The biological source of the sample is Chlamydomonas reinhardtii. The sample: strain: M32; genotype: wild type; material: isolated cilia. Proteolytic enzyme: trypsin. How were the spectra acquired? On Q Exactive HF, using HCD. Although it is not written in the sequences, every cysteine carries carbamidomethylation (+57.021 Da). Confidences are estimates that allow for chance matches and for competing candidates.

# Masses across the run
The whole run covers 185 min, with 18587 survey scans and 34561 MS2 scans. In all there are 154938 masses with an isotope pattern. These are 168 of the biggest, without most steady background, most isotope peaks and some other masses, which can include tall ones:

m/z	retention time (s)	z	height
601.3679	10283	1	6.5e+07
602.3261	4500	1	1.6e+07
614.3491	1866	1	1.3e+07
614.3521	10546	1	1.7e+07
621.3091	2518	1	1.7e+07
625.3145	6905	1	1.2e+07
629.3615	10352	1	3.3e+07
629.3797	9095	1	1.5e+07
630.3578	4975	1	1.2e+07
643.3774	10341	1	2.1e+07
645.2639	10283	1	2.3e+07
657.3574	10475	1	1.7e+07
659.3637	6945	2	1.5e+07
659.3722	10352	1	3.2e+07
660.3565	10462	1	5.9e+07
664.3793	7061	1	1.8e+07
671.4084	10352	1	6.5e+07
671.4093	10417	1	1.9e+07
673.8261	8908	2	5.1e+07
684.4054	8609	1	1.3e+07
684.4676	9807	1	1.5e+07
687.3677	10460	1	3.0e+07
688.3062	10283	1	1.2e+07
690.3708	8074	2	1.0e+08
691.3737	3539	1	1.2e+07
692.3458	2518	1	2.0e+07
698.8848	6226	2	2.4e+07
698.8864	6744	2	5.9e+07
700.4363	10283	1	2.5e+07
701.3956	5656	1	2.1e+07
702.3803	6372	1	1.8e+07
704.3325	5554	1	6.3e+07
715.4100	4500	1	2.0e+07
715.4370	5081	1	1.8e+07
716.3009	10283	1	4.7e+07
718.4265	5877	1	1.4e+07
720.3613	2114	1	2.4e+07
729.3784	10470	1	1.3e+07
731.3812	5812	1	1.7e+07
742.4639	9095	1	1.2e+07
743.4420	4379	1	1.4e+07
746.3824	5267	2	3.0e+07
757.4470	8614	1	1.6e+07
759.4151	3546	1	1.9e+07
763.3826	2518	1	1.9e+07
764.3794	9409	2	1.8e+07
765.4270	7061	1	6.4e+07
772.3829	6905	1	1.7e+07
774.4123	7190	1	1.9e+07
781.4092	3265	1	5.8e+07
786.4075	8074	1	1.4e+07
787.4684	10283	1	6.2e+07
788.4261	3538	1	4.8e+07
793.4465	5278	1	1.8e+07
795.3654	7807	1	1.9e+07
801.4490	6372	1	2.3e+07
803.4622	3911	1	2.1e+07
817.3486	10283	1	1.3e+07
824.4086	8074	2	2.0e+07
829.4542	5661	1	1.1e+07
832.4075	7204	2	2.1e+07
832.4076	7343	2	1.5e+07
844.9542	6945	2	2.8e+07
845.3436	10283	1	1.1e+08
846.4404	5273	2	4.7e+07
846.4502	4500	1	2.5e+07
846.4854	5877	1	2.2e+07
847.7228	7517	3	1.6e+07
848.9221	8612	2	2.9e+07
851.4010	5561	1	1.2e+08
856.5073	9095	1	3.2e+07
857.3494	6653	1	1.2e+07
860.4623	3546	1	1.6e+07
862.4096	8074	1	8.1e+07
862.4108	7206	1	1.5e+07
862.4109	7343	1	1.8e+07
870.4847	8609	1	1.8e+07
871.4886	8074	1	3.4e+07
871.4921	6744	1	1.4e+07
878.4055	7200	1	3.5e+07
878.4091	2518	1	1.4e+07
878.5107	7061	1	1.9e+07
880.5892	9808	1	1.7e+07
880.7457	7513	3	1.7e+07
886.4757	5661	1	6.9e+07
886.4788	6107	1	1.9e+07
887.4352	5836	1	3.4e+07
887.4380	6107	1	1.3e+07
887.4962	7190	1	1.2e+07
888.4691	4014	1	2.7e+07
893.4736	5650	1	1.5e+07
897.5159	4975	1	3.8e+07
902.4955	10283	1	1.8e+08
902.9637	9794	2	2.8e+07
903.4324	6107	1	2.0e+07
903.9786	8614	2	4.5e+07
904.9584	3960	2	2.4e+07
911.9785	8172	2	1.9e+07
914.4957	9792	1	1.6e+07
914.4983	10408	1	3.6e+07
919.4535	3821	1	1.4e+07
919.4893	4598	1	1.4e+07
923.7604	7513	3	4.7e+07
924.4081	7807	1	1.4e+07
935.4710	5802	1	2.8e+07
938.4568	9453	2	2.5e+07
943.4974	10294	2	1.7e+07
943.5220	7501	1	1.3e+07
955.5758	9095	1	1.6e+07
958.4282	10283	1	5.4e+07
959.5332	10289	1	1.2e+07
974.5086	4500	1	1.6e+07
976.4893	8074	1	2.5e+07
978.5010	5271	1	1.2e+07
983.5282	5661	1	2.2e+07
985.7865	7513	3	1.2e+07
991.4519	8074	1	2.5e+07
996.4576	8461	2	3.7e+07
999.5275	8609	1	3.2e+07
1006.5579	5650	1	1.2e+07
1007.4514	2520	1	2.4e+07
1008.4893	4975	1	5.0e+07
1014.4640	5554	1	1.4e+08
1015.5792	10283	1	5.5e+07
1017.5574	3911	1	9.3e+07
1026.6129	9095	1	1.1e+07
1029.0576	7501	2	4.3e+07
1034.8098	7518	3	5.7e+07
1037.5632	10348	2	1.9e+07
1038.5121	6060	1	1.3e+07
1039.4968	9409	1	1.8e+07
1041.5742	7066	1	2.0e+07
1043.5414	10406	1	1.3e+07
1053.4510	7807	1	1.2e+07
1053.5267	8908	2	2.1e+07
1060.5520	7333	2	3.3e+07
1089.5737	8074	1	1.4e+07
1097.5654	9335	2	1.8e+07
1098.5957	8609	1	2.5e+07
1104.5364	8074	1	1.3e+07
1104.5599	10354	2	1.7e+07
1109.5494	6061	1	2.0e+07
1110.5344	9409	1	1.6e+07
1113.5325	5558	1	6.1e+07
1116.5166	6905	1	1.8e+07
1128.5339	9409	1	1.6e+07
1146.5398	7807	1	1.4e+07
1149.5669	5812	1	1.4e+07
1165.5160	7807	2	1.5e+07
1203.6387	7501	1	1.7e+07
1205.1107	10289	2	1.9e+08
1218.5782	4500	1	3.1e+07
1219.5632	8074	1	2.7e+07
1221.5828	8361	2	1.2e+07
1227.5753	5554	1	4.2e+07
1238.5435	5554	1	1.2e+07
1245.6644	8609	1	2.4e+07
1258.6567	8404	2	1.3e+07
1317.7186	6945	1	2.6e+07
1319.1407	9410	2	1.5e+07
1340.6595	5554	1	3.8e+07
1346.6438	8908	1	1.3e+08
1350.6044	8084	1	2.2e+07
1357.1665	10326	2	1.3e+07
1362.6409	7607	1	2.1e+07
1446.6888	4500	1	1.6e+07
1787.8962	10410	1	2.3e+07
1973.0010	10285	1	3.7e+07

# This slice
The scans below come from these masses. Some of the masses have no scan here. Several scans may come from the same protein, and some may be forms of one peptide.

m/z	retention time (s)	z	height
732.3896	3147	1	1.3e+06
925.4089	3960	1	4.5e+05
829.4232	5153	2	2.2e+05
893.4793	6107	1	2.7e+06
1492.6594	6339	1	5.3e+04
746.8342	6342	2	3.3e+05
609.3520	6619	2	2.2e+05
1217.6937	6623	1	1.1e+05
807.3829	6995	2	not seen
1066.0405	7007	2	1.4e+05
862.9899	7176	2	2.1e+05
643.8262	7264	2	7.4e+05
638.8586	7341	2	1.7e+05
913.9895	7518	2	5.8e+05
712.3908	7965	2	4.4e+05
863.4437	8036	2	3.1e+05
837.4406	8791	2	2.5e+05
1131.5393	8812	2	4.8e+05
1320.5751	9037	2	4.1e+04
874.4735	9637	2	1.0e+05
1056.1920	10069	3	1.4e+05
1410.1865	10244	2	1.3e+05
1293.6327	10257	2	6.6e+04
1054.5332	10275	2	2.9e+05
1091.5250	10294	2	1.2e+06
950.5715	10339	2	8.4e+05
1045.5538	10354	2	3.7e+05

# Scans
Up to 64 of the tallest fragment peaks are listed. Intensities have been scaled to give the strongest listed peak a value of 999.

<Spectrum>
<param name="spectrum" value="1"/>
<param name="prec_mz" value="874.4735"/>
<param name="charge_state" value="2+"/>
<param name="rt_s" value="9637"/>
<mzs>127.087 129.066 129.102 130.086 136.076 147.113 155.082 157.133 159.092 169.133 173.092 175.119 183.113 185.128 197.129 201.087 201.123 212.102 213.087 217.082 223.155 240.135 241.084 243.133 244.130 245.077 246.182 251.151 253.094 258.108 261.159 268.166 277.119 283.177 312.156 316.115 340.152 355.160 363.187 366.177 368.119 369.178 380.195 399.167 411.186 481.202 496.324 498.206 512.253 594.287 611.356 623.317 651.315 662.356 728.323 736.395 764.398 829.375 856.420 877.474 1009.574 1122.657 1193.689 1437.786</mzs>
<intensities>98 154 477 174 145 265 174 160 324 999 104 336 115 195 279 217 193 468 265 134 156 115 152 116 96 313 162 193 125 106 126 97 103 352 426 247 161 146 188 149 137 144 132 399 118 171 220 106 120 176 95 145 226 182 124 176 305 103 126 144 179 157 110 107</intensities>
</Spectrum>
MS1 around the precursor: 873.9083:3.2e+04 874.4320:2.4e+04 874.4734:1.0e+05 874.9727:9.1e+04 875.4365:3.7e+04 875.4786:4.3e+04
Candidates, best first:
1. GGPVDEALGLLDDHIVK (almost certain, 99%)
Assigned peaks:
129.102,y_1-H2O
130.086,y_1-NH3
147.113,y_1
212.102,b_3
246.182,y_2
496.324,y_4
611.356,y_5
1009.574,y_9
1122.657,y_10
1193.689,y_11
1437.786,y_13

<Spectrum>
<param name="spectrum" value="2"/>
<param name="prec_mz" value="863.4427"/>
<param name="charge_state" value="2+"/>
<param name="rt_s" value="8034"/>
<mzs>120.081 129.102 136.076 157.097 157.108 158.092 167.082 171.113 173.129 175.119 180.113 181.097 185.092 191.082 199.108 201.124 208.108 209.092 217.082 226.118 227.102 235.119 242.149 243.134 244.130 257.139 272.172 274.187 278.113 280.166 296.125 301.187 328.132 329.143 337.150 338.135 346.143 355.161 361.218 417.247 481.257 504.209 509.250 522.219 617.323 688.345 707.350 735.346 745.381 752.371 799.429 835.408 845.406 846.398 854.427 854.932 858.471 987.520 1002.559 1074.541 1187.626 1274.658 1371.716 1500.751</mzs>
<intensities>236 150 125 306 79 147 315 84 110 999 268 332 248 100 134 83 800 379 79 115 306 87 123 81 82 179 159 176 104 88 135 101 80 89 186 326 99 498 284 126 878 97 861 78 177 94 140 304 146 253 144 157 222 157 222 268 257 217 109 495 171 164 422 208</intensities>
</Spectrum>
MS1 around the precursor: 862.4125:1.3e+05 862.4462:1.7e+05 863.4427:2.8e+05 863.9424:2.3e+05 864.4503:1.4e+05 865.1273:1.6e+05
Candidates, best first:
1. QPEPSLSELQAEIER (almost certain, 99%)
Assigned peaks:
157.097,int. PS-CO
157.108,y_1-H2O
158.092,y_1-NH3
167.082,int. PS-H2O
173.129,int. SL-CO
175.119,y_1
185.092,int. PS
199.108,int. PE-CO
201.124,int. SL
208.108,b_2-H2O
209.092,b_2-NH3
217.082,int. SE
226.118,b_2
227.102,int. PE
242.149,int. LQ
243.134,int. EL
329.143,int. QAE
337.150,b_3-H2O
338.135,b_3-NH3
355.161,b_3
417.247,y_3
522.219,b_5-NH3
617.323,y_5
745.381,y_6
854.427,prec-H2O²⁺
854.932,prec-NH3²⁺
858.471,y_7
987.520,y_8
1074.541,y_9
1187.626,y_10
1274.658,y_11
1371.716,y_12
1500.751,y_13

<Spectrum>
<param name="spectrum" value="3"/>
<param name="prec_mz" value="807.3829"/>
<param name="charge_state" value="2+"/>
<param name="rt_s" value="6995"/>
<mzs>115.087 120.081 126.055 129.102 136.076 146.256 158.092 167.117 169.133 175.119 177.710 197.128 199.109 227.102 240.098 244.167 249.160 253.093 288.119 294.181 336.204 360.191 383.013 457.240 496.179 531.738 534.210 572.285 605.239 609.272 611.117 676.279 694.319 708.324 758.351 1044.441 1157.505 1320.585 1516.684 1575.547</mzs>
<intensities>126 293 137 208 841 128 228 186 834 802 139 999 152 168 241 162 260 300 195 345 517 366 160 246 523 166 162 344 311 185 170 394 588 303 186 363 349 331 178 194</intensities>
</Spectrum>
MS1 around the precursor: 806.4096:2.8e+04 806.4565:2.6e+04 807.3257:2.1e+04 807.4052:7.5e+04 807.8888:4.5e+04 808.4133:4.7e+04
Candidates, best first:
1. PPVYINGDADAYYR (almost certain, 98%)
Assigned peaks:
136.076,imm. Y
158.092,y_1-NH3
167.117,a_2
175.119,y_1
294.181,b_3
360.191,int. PVY
457.240,b_4
572.285,y_4
758.351,y_6
1044.441,y_9
1157.505,y_10
1320.585,y_11
1516.684,y_13

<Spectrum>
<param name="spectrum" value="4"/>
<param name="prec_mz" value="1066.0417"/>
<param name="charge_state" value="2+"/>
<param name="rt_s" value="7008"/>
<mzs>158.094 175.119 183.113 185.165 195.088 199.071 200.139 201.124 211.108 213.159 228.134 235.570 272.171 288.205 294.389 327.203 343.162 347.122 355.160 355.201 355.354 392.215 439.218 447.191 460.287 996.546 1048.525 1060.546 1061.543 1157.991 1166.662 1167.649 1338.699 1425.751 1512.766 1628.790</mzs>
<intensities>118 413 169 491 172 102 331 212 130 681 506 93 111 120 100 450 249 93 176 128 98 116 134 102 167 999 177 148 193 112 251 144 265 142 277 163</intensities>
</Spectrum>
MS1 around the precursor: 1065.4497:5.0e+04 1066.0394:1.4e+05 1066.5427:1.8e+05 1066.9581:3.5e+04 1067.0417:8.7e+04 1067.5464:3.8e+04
Candidates, best first:
1. VLNLDSSGDVAPEQM(+15.99)VTALR (highly likely, 90%)
Assigned peaks:
158.094,y_1-NH3
175.119,y_1
185.165,a_2
213.159,b_2
288.205,y_2
327.203,b_3
343.162,int. NLD
347.122,int. DSSG
355.160,int. PEQ
460.287,y_4
996.546,y_9-CH4SO
1060.546,y_9
1061.543,y_9 isotope
1338.699,y_13-CH4SO
1512.766,y_15-CH4SO

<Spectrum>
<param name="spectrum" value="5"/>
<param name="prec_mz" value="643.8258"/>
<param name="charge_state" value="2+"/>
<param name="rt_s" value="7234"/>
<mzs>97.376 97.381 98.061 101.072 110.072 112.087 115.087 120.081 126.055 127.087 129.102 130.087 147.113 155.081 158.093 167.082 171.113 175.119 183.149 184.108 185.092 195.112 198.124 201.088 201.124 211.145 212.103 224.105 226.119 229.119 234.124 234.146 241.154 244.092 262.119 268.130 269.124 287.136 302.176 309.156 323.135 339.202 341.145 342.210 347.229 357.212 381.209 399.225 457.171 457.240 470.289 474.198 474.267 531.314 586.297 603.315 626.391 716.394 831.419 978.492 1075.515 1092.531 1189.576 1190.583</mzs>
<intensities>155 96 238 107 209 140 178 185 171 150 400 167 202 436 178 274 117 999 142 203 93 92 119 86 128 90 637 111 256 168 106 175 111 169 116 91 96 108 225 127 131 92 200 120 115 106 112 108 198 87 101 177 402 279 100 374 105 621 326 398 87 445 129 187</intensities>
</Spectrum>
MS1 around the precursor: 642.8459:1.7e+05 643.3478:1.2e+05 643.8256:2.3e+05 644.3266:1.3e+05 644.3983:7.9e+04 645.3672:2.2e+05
Candidates, best first:
1. PPNFDIEAVER (almost certain, 99%)
Assigned peaks:
112.087,imm. R-NH3
120.081,imm. F
158.093,y_1-NH3
175.119,y_1
195.112,b_2
287.136,y_2-NH3
309.156,b_3
457.240,y_4-NH3
474.198,int. PNFD
474.267,y_4
586.297,y_10-H2O²⁺
603.315,y_5
716.394,y_6
831.419,y_7
978.492,y_8
1075.515,y_9-NH3
1092.531,y_9
1189.576,y_10
1190.583,y_10 isotope

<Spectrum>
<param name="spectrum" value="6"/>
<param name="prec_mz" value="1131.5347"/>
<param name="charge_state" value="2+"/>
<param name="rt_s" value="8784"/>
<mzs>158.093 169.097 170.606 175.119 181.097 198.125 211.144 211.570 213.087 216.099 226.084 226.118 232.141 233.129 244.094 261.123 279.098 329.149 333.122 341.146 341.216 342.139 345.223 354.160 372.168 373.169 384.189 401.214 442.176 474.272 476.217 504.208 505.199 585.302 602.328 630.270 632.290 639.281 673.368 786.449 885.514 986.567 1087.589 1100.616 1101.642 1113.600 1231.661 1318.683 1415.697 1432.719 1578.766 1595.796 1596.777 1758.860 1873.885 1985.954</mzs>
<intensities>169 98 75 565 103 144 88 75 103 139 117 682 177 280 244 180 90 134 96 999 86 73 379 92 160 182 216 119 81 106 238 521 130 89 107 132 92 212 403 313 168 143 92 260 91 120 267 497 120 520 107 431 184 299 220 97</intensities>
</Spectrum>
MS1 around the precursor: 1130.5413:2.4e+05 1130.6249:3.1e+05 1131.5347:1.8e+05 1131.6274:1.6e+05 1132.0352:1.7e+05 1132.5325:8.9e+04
Candidates, best first:
1. YPQDYYNSMNTVLAQELGR (almost certain, 99%)
Assigned peaks:
158.093,y_1-NH3
175.119,y_1
198.125,int. PQ-CO
216.099,int. NT
226.118,int. PQ
232.141,y_2
233.129,a_2
244.094,int. QD
261.123,b_2
279.098,int. DY
329.149,int. AQE
333.122,int. NSM
341.146,int. PQD
345.223,y_3
474.272,y_4
476.217,a_4
504.208,b_4
585.302,y_5-NH3
602.328,y_5
673.368,y_6
786.449,y_7
885.514,y_8
986.567,y_9
1100.616,y_10
1231.661,y_11
1318.683,y_12
1415.697,y_13-NH3
1432.719,y_13
1578.766,y_14-NH3
1595.796,y_14
1758.860,y_15
1873.885,y_16

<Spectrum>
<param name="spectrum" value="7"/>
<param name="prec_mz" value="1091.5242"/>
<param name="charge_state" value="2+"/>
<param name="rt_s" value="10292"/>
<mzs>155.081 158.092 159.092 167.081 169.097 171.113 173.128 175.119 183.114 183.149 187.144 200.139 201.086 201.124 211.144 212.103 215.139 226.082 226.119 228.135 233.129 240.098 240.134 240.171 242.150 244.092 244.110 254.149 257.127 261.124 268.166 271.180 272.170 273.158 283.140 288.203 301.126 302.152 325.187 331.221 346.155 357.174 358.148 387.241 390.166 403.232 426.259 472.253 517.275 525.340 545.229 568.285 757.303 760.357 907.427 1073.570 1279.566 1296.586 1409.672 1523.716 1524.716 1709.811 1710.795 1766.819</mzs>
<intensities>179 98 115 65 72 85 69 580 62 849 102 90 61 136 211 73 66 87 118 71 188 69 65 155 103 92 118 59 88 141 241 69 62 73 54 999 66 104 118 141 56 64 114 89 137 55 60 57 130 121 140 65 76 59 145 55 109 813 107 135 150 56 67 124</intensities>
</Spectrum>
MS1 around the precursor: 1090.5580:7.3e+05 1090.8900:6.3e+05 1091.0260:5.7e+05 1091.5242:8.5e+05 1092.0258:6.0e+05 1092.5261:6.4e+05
Candidates, best first:
1. FGPIGWNIPYEFNENDLR at M+1 (almost certain, 99%)
Assigned peaks:
155.081,int. GP
158.092,y_1-NH3
159.092,imm. W
171.113,int. IG
175.119,y_1
183.149,int. PI-CO
200.139,int. NI-CO
211.144,int. PI
226.082,int. NE-H2O
228.135,int. NI
233.129,int. PY-CO
244.092,int. NE
244.110,int. GW
261.124,int. PY
268.166,int. GPI
271.180,y_2-NH3
288.203,y_2
302.152,b_3
325.187,int. NIP
390.166,int. PYE
403.232,y_3
472.253,b_5
517.275,y_4
568.285,int. PIGWN
760.357,y_6
907.427,y_7
1279.566,y_10-NH3
1296.586,y_10
1409.672,y_11
1523.716,y_12
1524.716,y_12 isotope
1709.811,y_13
1766.819,y_14

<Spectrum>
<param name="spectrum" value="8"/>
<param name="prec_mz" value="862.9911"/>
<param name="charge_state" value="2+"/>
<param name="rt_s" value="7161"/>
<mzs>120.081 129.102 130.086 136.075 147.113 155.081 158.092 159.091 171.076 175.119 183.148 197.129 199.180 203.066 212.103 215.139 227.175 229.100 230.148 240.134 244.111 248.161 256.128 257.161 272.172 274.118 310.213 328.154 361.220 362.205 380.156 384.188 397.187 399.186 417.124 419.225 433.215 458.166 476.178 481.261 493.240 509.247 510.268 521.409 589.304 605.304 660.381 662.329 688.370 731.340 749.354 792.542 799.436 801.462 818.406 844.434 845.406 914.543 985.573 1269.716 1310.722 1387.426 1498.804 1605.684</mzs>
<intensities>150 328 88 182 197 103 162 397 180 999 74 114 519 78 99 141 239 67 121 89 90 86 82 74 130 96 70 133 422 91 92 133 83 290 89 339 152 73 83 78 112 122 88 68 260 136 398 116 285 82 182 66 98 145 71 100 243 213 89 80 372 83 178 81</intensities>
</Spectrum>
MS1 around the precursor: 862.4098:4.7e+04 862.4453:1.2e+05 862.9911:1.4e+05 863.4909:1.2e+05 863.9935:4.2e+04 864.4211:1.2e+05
Candidates, best first:
1. IITSPGGNALLVGVGGSGR (almost certain, 99%)
Assigned peaks:
158.092,y_1-NH3
175.119,y_1
199.180,a_2
212.103,int. PGG
227.175,b_2
310.213,b_3-H2O
433.215,y_5
510.268,int. PGGNAL
589.304,y_7
688.370,y_8
801.462,y_9
914.543,y_10
985.573,y_11
1310.722,y_15
1498.804,y_17

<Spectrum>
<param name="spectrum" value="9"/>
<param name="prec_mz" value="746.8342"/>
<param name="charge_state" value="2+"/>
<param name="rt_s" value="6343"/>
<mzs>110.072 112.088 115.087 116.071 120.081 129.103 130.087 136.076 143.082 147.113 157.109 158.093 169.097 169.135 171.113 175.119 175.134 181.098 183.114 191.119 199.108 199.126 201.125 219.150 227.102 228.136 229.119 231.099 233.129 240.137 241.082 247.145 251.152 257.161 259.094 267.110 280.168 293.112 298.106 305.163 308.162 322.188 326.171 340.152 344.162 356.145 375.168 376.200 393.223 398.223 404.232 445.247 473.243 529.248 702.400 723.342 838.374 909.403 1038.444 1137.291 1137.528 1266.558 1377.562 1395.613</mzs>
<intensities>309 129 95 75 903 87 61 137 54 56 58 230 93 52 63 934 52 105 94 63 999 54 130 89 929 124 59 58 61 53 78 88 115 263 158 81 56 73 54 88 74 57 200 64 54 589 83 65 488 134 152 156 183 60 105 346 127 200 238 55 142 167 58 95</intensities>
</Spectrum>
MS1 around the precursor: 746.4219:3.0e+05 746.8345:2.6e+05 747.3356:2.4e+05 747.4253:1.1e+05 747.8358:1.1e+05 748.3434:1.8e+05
Candidates, best first:
1. PEEVEADTNDAFR (almost certain, 99%)
Assigned peaks:
112.088,imm. R-NH3
120.081,imm. F
157.109,y_1-H2O
158.093,y_1-NH3
175.119,y_1
199.108,a_2
201.125,int. EV-CO
227.102,b_2
229.119,int. EV
231.099,int. EE-CO
241.082,int. EE-H2O
259.094,int. EE
305.163,y_2-NH3
322.188,y_2
356.145,b_3
376.200,y_3-NH3
393.223,y_3
723.342,y_6
838.374,y_7
909.403,y_8
1038.444,y_9
1137.528,y_10
1266.558,y_11
1395.613,y_12

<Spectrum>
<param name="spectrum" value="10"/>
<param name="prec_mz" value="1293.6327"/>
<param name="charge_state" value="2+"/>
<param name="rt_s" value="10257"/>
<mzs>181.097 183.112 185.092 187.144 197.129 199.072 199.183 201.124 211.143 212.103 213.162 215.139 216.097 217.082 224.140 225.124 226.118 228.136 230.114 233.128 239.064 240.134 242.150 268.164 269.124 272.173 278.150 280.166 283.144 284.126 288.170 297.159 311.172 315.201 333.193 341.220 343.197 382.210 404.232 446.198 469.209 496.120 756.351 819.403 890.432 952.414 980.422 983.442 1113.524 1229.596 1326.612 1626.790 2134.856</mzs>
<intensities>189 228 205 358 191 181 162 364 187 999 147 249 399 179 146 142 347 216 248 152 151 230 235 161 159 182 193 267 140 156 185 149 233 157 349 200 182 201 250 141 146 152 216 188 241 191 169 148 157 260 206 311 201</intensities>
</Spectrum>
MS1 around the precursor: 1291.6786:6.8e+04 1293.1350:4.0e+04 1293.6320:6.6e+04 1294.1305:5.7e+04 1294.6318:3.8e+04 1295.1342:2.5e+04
Candidates, best first:
1. ASALGASDTWADLAEHVAANTEAWK at M+1 (highly likely, 90%)
Assigned peaks:
212.103,b_3-H2O
216.097,int. GAS
230.114,b_3
242.150,int. ALG
315.201,a_4
333.193,y_2
343.197,b_4
382.210,b_5-H2O
404.232,y_3
756.351,b_9-H2O
819.403,y_7
890.432,y_8
1113.524,y_21-NH3²⁺

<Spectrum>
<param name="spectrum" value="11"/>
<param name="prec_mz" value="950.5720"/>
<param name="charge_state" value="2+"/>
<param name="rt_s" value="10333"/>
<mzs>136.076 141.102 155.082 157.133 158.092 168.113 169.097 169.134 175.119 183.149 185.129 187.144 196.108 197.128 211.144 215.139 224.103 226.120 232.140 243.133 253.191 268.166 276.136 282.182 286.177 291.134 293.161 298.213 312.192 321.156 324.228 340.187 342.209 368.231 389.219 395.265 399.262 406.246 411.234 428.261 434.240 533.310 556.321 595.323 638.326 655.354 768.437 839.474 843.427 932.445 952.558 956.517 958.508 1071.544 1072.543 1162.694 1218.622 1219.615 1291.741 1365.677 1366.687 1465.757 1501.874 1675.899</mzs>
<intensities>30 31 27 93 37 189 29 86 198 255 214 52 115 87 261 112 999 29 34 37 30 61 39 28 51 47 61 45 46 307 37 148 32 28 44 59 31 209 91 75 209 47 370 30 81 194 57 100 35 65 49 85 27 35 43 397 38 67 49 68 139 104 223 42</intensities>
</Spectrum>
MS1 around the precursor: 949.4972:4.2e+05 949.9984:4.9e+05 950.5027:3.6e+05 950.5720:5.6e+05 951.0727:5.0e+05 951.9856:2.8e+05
Candidates, best first:
1. LALTPLEPLLALPGPTQR (almost certain, 99%)
Assigned peaks:
157.133,a_2
158.092,y_1-NH3
175.119,y_1
185.129,b_2
268.166,int. LPG
282.182,int. ALP
286.177,int. ALT
298.213,b_3
312.192,int. LTP
324.228,int. PLL
340.187,int. PLE
395.265,int. PLLA
399.262,b_4
638.326,y_6-NH3
655.354,y_6
768.437,y_7
839.474,y_8
952.558,y_9
1162.694,y_11
1291.741,y_12
1501.874,y_14

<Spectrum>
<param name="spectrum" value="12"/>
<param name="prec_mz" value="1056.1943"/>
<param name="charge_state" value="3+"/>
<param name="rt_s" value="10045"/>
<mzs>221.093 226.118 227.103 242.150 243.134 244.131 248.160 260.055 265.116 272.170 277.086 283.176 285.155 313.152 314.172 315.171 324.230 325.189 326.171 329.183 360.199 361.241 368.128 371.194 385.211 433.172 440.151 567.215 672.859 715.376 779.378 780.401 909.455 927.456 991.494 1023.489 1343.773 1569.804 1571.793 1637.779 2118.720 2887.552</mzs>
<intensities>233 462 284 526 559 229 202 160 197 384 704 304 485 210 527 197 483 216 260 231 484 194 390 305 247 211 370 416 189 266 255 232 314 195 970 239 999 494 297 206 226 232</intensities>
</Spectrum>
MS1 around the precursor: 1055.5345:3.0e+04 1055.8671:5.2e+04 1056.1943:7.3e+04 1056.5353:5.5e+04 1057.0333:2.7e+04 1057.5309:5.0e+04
Candidates, best first:
1. GYM(+15.99)EYIN(+0.98)GLPLISQPEVFGLHENADITK at M+1 (about even, 45%)
2. GYM(+15.99)EYINGLPLISQPEVFGLHENADITK at M+2 (less likely, 10%)
Assigned peaks for the leading candidate:
221.093,b_2
248.160,y_2
361.241,y_3
368.128,b_3
433.172,b_4-CH4SO
909.455,y_8-H2O
927.456,y_8
1569.804,y_14

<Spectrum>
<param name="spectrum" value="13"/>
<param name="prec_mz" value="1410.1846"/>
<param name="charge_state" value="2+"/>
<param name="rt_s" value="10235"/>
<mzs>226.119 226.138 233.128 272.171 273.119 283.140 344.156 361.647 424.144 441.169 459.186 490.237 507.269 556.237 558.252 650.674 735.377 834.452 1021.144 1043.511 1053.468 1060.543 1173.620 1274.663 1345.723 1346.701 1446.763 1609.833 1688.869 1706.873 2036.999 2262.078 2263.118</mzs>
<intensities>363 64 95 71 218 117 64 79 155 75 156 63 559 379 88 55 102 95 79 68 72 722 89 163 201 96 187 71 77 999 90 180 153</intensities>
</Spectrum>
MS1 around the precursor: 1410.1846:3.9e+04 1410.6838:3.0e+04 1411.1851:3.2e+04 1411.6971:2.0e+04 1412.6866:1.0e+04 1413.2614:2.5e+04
Candidates, best first:
1. SGQADVPQGGTDPYTATLPEVLDNFAR (almost certain, 99%)
Assigned peaks:
226.119,int. PQ
273.119,b_3
283.140,int. PQG
344.156,b_4
441.169,b_5-H2O
459.186,b_5
490.237,y_4-NH3
507.269,y_4
556.237,int. PQGGTD
558.252,b_6
735.377,y_6
834.452,y_7
1043.511,y_9-NH3
1060.543,y_9
1173.620,y_10
1274.663,y_11
1345.723,y_12
1446.763,y_13
1609.833,y_14
1688.869,y_15-H2O
1706.873,y_15
2036.999,y_19
2262.078,y_21

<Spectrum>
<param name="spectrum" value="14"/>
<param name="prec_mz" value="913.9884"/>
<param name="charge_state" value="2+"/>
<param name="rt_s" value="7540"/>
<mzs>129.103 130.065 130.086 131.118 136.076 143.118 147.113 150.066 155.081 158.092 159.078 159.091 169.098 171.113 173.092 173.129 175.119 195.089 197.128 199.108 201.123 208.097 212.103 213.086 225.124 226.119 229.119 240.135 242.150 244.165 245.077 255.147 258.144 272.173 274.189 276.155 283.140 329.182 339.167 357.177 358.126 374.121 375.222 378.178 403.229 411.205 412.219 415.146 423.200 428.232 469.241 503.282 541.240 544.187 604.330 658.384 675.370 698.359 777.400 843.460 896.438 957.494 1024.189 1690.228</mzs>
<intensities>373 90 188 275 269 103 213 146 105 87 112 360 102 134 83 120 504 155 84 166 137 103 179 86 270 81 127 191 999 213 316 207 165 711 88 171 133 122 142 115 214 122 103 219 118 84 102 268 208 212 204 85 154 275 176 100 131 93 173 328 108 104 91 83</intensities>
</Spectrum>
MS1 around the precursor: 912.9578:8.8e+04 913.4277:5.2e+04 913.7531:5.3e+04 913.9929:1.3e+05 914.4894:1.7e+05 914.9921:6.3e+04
Candidates, best first:
1. IQWIETVNPAATGAVEK (almost certain, 99%)
Assigned peaks:
129.103,y_1-H2O
130.086,y_1-NH3
147.113,y_1
159.091,imm. W
225.124,b_2-NH3
240.135,int. PAA
242.150,b_2
258.144,y_2-H2O
276.155,y_2
283.140,int. NPA
329.182,int. TGAV
357.177,int. GAVE
375.222,y_3
411.205,b_3-NH3
412.219,int. TVNP
428.232,b_3
469.241,int. PAATGA
503.282,y_5
604.330,y_6
675.370,y_7
843.460,y_9
957.494,y_10

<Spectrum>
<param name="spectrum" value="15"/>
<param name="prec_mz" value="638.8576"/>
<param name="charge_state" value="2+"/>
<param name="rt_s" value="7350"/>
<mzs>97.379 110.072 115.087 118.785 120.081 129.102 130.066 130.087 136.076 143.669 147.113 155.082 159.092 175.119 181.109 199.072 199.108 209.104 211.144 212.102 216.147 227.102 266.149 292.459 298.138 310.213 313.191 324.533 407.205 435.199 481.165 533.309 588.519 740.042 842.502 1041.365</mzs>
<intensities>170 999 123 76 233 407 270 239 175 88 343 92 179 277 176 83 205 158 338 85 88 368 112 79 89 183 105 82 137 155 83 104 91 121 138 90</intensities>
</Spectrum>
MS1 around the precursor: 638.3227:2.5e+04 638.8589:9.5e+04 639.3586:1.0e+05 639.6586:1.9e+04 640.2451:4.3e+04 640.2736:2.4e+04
Candidates, best first:
1. PEAHPLVWSLK (almost certain, 99%)
Assigned peaks:
110.072,imm. H
129.102,y_1-H2O
130.087,y_1-NH3
147.113,y_1
159.092,imm. W
181.109,int. AH-CO
199.108,a_2
209.104,int. AH
211.144,int. PL
227.102,b_2
298.138,b_3
310.213,int. PLV
407.205,a_4
435.199,b_4
533.309,y_4

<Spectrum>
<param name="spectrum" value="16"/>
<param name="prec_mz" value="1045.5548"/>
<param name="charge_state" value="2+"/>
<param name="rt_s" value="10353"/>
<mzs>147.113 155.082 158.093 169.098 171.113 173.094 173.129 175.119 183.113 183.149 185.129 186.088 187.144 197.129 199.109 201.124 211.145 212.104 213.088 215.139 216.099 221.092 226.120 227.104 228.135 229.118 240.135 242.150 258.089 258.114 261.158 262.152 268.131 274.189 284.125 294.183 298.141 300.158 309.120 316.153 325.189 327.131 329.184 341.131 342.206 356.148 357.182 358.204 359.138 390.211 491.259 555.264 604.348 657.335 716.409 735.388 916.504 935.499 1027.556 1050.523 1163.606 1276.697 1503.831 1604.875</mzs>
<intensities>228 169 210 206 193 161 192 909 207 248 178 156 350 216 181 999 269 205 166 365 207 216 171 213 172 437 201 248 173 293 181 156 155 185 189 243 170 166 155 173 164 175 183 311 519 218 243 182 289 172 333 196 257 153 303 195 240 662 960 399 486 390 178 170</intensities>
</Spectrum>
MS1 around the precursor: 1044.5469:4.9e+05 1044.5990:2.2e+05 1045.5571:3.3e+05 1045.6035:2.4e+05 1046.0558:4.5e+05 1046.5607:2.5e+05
Candidates, best first:
1. DLQETNLLLDSLMLTQSR (almost certain, 99%)
Assigned peaks:
158.093,y_1-NH3
175.119,y_1
201.124,a_2
229.118,b_2
262.152,y_2
298.141,int. LDS-H2O
316.153,int. LDS
329.184,a_3
342.206,int. LLD
357.182,b_3
390.211,y_3
491.259,y_4
604.348,y_5
735.388,y_6
935.499,y_8
1050.523,y_9
1163.606,y_10
1276.697,y_11
1503.831,y_13
1604.875,y_14

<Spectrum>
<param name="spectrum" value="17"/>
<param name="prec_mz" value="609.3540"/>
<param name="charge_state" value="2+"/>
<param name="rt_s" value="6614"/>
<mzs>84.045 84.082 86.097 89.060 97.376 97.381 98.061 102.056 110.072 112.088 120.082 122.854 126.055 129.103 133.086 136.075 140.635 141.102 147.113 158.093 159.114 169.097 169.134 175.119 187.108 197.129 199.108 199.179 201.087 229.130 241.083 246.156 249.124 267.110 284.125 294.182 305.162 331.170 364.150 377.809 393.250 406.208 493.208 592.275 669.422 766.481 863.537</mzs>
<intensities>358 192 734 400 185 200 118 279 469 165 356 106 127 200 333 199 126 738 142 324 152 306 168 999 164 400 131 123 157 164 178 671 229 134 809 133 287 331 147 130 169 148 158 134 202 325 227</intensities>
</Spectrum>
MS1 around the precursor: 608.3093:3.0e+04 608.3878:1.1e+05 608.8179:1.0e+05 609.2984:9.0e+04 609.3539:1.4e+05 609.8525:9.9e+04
Candidates, best first:
1. PADAPPPVVNIK (almost certain, 99%)
Assigned peaks:
84.082,imm. K-NH3
86.097,imm. L/I
129.103,y_1-H2O
141.102,a_2
147.113,y_1
169.097,b_2
284.125,b_3
294.182,int. PPV
393.250,int. PPVV
766.481,y_7
863.537,y_8

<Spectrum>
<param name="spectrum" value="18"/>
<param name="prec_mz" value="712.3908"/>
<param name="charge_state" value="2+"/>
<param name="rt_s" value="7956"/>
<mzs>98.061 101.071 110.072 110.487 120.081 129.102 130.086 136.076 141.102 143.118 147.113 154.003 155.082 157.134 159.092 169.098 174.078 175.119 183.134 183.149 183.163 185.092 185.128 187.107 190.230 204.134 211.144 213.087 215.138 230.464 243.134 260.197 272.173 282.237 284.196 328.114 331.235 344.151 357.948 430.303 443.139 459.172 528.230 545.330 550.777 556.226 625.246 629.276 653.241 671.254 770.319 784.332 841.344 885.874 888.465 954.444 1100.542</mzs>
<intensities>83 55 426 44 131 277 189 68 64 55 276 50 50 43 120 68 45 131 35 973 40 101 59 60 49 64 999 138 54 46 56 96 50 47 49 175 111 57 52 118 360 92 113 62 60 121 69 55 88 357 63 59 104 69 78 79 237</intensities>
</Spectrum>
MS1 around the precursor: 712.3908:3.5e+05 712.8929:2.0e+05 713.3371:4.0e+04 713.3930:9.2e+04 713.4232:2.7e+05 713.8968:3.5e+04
Candidates, best first:
1. LPIPDDDLDVAIK (almost certain, 99%)
Assigned peaks:
129.102,y_1-H2O
130.086,y_1-NH3
147.113,y_1
157.134,int. AI-CO
183.149,a_2
185.092,int. PD-CO
185.128,int. AI
211.144,b_2
213.087,int. PD
260.197,y_2
284.196,int. VAI
328.114,int. PDD
331.235,y_3
430.303,y_4
443.139,int. PDDD
459.172,int. DDDL
545.330,y_5
550.777,y_10²⁺
556.226,int. PDDDL
671.254,int. PDDDLD
888.465,y_8
1100.542,y_10

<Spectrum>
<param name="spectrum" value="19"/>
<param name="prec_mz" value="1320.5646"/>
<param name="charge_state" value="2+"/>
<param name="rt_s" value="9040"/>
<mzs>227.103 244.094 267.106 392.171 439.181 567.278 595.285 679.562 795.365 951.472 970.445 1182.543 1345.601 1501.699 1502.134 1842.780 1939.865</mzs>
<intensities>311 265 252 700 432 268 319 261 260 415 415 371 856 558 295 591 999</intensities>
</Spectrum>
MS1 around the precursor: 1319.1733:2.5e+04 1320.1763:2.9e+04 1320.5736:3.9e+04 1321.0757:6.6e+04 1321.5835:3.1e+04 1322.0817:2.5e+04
Candidates, best first:
1. DGAGDVDAPPEDGVYCAGLFLEGCR (highly likely, 90%)
Assigned peaks:
227.103,int. PE
244.094,b_3
392.171,y_3
439.181,int. PPED
951.472,y_8
970.445,y_17²⁺
1182.543,y_10
1345.601,y_11
1501.699,y_13
1939.865,y_17

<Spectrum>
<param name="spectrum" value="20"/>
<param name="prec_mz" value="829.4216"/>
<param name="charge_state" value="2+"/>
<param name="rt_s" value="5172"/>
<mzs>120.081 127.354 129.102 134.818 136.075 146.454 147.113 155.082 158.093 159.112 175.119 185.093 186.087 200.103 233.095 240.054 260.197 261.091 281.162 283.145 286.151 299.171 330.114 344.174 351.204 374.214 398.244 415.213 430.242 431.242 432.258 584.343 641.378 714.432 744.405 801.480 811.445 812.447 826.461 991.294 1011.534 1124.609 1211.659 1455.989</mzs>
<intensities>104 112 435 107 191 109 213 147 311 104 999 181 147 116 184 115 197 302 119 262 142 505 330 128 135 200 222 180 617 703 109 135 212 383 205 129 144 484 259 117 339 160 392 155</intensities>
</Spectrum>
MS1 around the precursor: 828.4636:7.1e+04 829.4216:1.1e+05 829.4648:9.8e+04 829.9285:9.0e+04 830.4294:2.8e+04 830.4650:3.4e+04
Candidates, best first:
1. MESVSLGQGQGPIAQR (almost certain, 99%)
Assigned peaks:
158.093,y_1-NH3
175.119,y_1
233.095,a_2
261.091,b_2
286.151,y_2-NH3
299.171,int. LGQ
330.114,b_3-H2O
374.214,y_3
584.343,y_5
641.378,y_6
826.461,y_8
1011.534,y_10
1124.609,y_11
1211.659,y_12

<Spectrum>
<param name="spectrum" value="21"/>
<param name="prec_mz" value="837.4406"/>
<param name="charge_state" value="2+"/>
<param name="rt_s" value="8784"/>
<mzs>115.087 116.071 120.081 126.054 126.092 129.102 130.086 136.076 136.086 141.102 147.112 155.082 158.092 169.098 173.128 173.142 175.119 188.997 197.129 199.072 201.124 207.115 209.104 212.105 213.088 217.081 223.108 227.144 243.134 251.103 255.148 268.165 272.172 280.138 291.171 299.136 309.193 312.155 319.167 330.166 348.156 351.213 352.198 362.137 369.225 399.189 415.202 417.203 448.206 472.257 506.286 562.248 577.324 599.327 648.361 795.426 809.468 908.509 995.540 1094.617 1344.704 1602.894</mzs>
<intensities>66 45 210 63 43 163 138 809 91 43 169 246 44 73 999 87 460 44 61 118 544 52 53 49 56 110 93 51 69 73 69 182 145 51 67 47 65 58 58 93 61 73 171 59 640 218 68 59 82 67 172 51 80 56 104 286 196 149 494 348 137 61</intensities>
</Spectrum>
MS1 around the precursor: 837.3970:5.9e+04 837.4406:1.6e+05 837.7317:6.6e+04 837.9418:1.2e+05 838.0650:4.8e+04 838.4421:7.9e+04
Candidates, best first:
1. SLESYVSLFAAHPPR (almost certain, 99%)
Assigned peaks:
120.081,imm. F
136.076,imm. Y
158.092,y_1-NH3
173.128,a_2
175.119,y_1
199.072,int. ES-H2O
201.124,b_2
209.104,int. AH
217.081,int. ES
223.108,int. SY-CO
243.134,int. LE
251.103,int. SY
255.148,y_2-NH3
272.172,y_2
312.155,b_3-H2O
330.166,b_3
351.213,y_3-H2O
352.198,y_3-NH3
369.225,y_3
399.189,b_4-H2O
417.203,b_4
506.286,y_4
562.248,b_5-H2O
577.324,y_5
648.361,y_6
795.426,y_7
908.509,y_8
995.540,y_9
1094.617,y_10
1344.704,y_12

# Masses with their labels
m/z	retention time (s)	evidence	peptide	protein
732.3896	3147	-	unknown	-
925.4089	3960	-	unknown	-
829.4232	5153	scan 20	MESVSLGQGQGPIAQR	Dynein axonemal heavy chain 7 (A0A2K3E486)
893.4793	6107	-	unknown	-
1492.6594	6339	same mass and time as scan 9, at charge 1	PEEVEADTNDAFR	Dynein axonemal heavy chain 7 (A0A2K3E486)
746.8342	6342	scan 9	PEEVEADTNDAFR	Dynein axonemal heavy chain 7 (A0A2K3E486)
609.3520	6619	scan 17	PADAPPPVVNIK	Dynein axonemal heavy chain 7 (A0A2K3E486)
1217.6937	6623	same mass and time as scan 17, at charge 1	PADAPPPVVNIK	Dynein axonemal heavy chain 7 (A0A2K3E486)
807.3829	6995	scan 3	PPVYINGDADAYYR	Dynein axonemal heavy chain 7 (A0A2K3E486)
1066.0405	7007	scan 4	VLNLDSSGDVAPEQM(+15.99)VTALR	Dynein axonemal heavy chain 7 (A0A2K3E486)
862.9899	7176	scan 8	IITSPGGNALLVGVGGSGR	Dynein axonemal heavy chain 7 (A0A2K3E486)
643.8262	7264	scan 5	PPNFDIEAVER	Dynein axonemal heavy chain 7 (A0A2K3E486)
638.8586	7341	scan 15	PEAHPLVWSLK	Dynein axonemal heavy chain 7 (A0A2K3E486)
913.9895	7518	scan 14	IQWIETVNPAATGAVEK	Dynein axonemal heavy chain 7 (A0A2K3E486)
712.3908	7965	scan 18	LPIPDDDLDVAIK	Dynein axonemal heavy chain 7 (A0A2K3E486)
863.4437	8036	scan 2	QPEPSLSELQAEIER	Dynein axonemal heavy chain 7 (A0A2K3E486)
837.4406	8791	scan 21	SLESYVSLFAAHPPR	Dynein axonemal heavy chain 7 (A0A2K3E486)
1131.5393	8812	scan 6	YPQDYYNSMNTVLAQELGR	Dynein axonemal heavy chain 7 (A0A2K3E486)
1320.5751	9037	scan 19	DGAGDVDAPPEDGVYCAGLFLEGCR	Dynein axonemal heavy chain 7 (A0A2K3E486)
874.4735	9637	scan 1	GGPVDEALGLLDDHIVK	Dynein axonemal heavy chain 7 (A0A2K3E486)
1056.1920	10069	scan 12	GYM(+15.99)EYIN(+0.98)GLPLISQPEVFGLHENADITK at M+1 (only a guess)	Dynein axonemal heavy chain 7 (A0A2K3E486), if the peptide is right
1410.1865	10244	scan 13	SGQADVPQGGTDPYTATLPEVLDNFAR	Dynein axonemal heavy chain 7 (A0A2K3E486)
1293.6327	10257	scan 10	ASALGASDTWADLAEHVAANTEAWK at M+1	Dynein axonemal heavy chain 7 (A0A2K3E486)
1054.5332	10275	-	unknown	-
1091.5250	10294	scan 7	FGPIGWNIPYEFNENDLR at M+1	Dynein axonemal heavy chain 7 (A0A2K3E486)
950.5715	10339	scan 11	LALTPLEPLLALPGPTQR	Dynein axonemal heavy chain 7 (A0A2K3E486)
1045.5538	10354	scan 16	DLQETNLLLDSLMLTQSR	Dynein axonemal heavy chain 7 (A0A2K3E486)

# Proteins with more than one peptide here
- Scans 1, 2, 3, 4, 5, 6, 7, 8, 9, 10, 11, 13, 14, 15, 16, 17, 18, 19, 20 and 21: 20 peptides of Dynein axonemal heavy chain 7 (CHLRE_02g141606v5, A0A2K3E486). These scans cover residues 20-30, 34-60, 318-335, 438-451, 468-482, 624-638, 753-765, 903-915, 1049-1065, 1244-1260, 1962-1973, 2377-2396, 2459-2477, 3461-3485, 3585-3600, 3723-3740, 3846-3863, 3888-3898, 3900-3918 and 4038-4062 of its 4152 residues. Scan 12 may belong here too.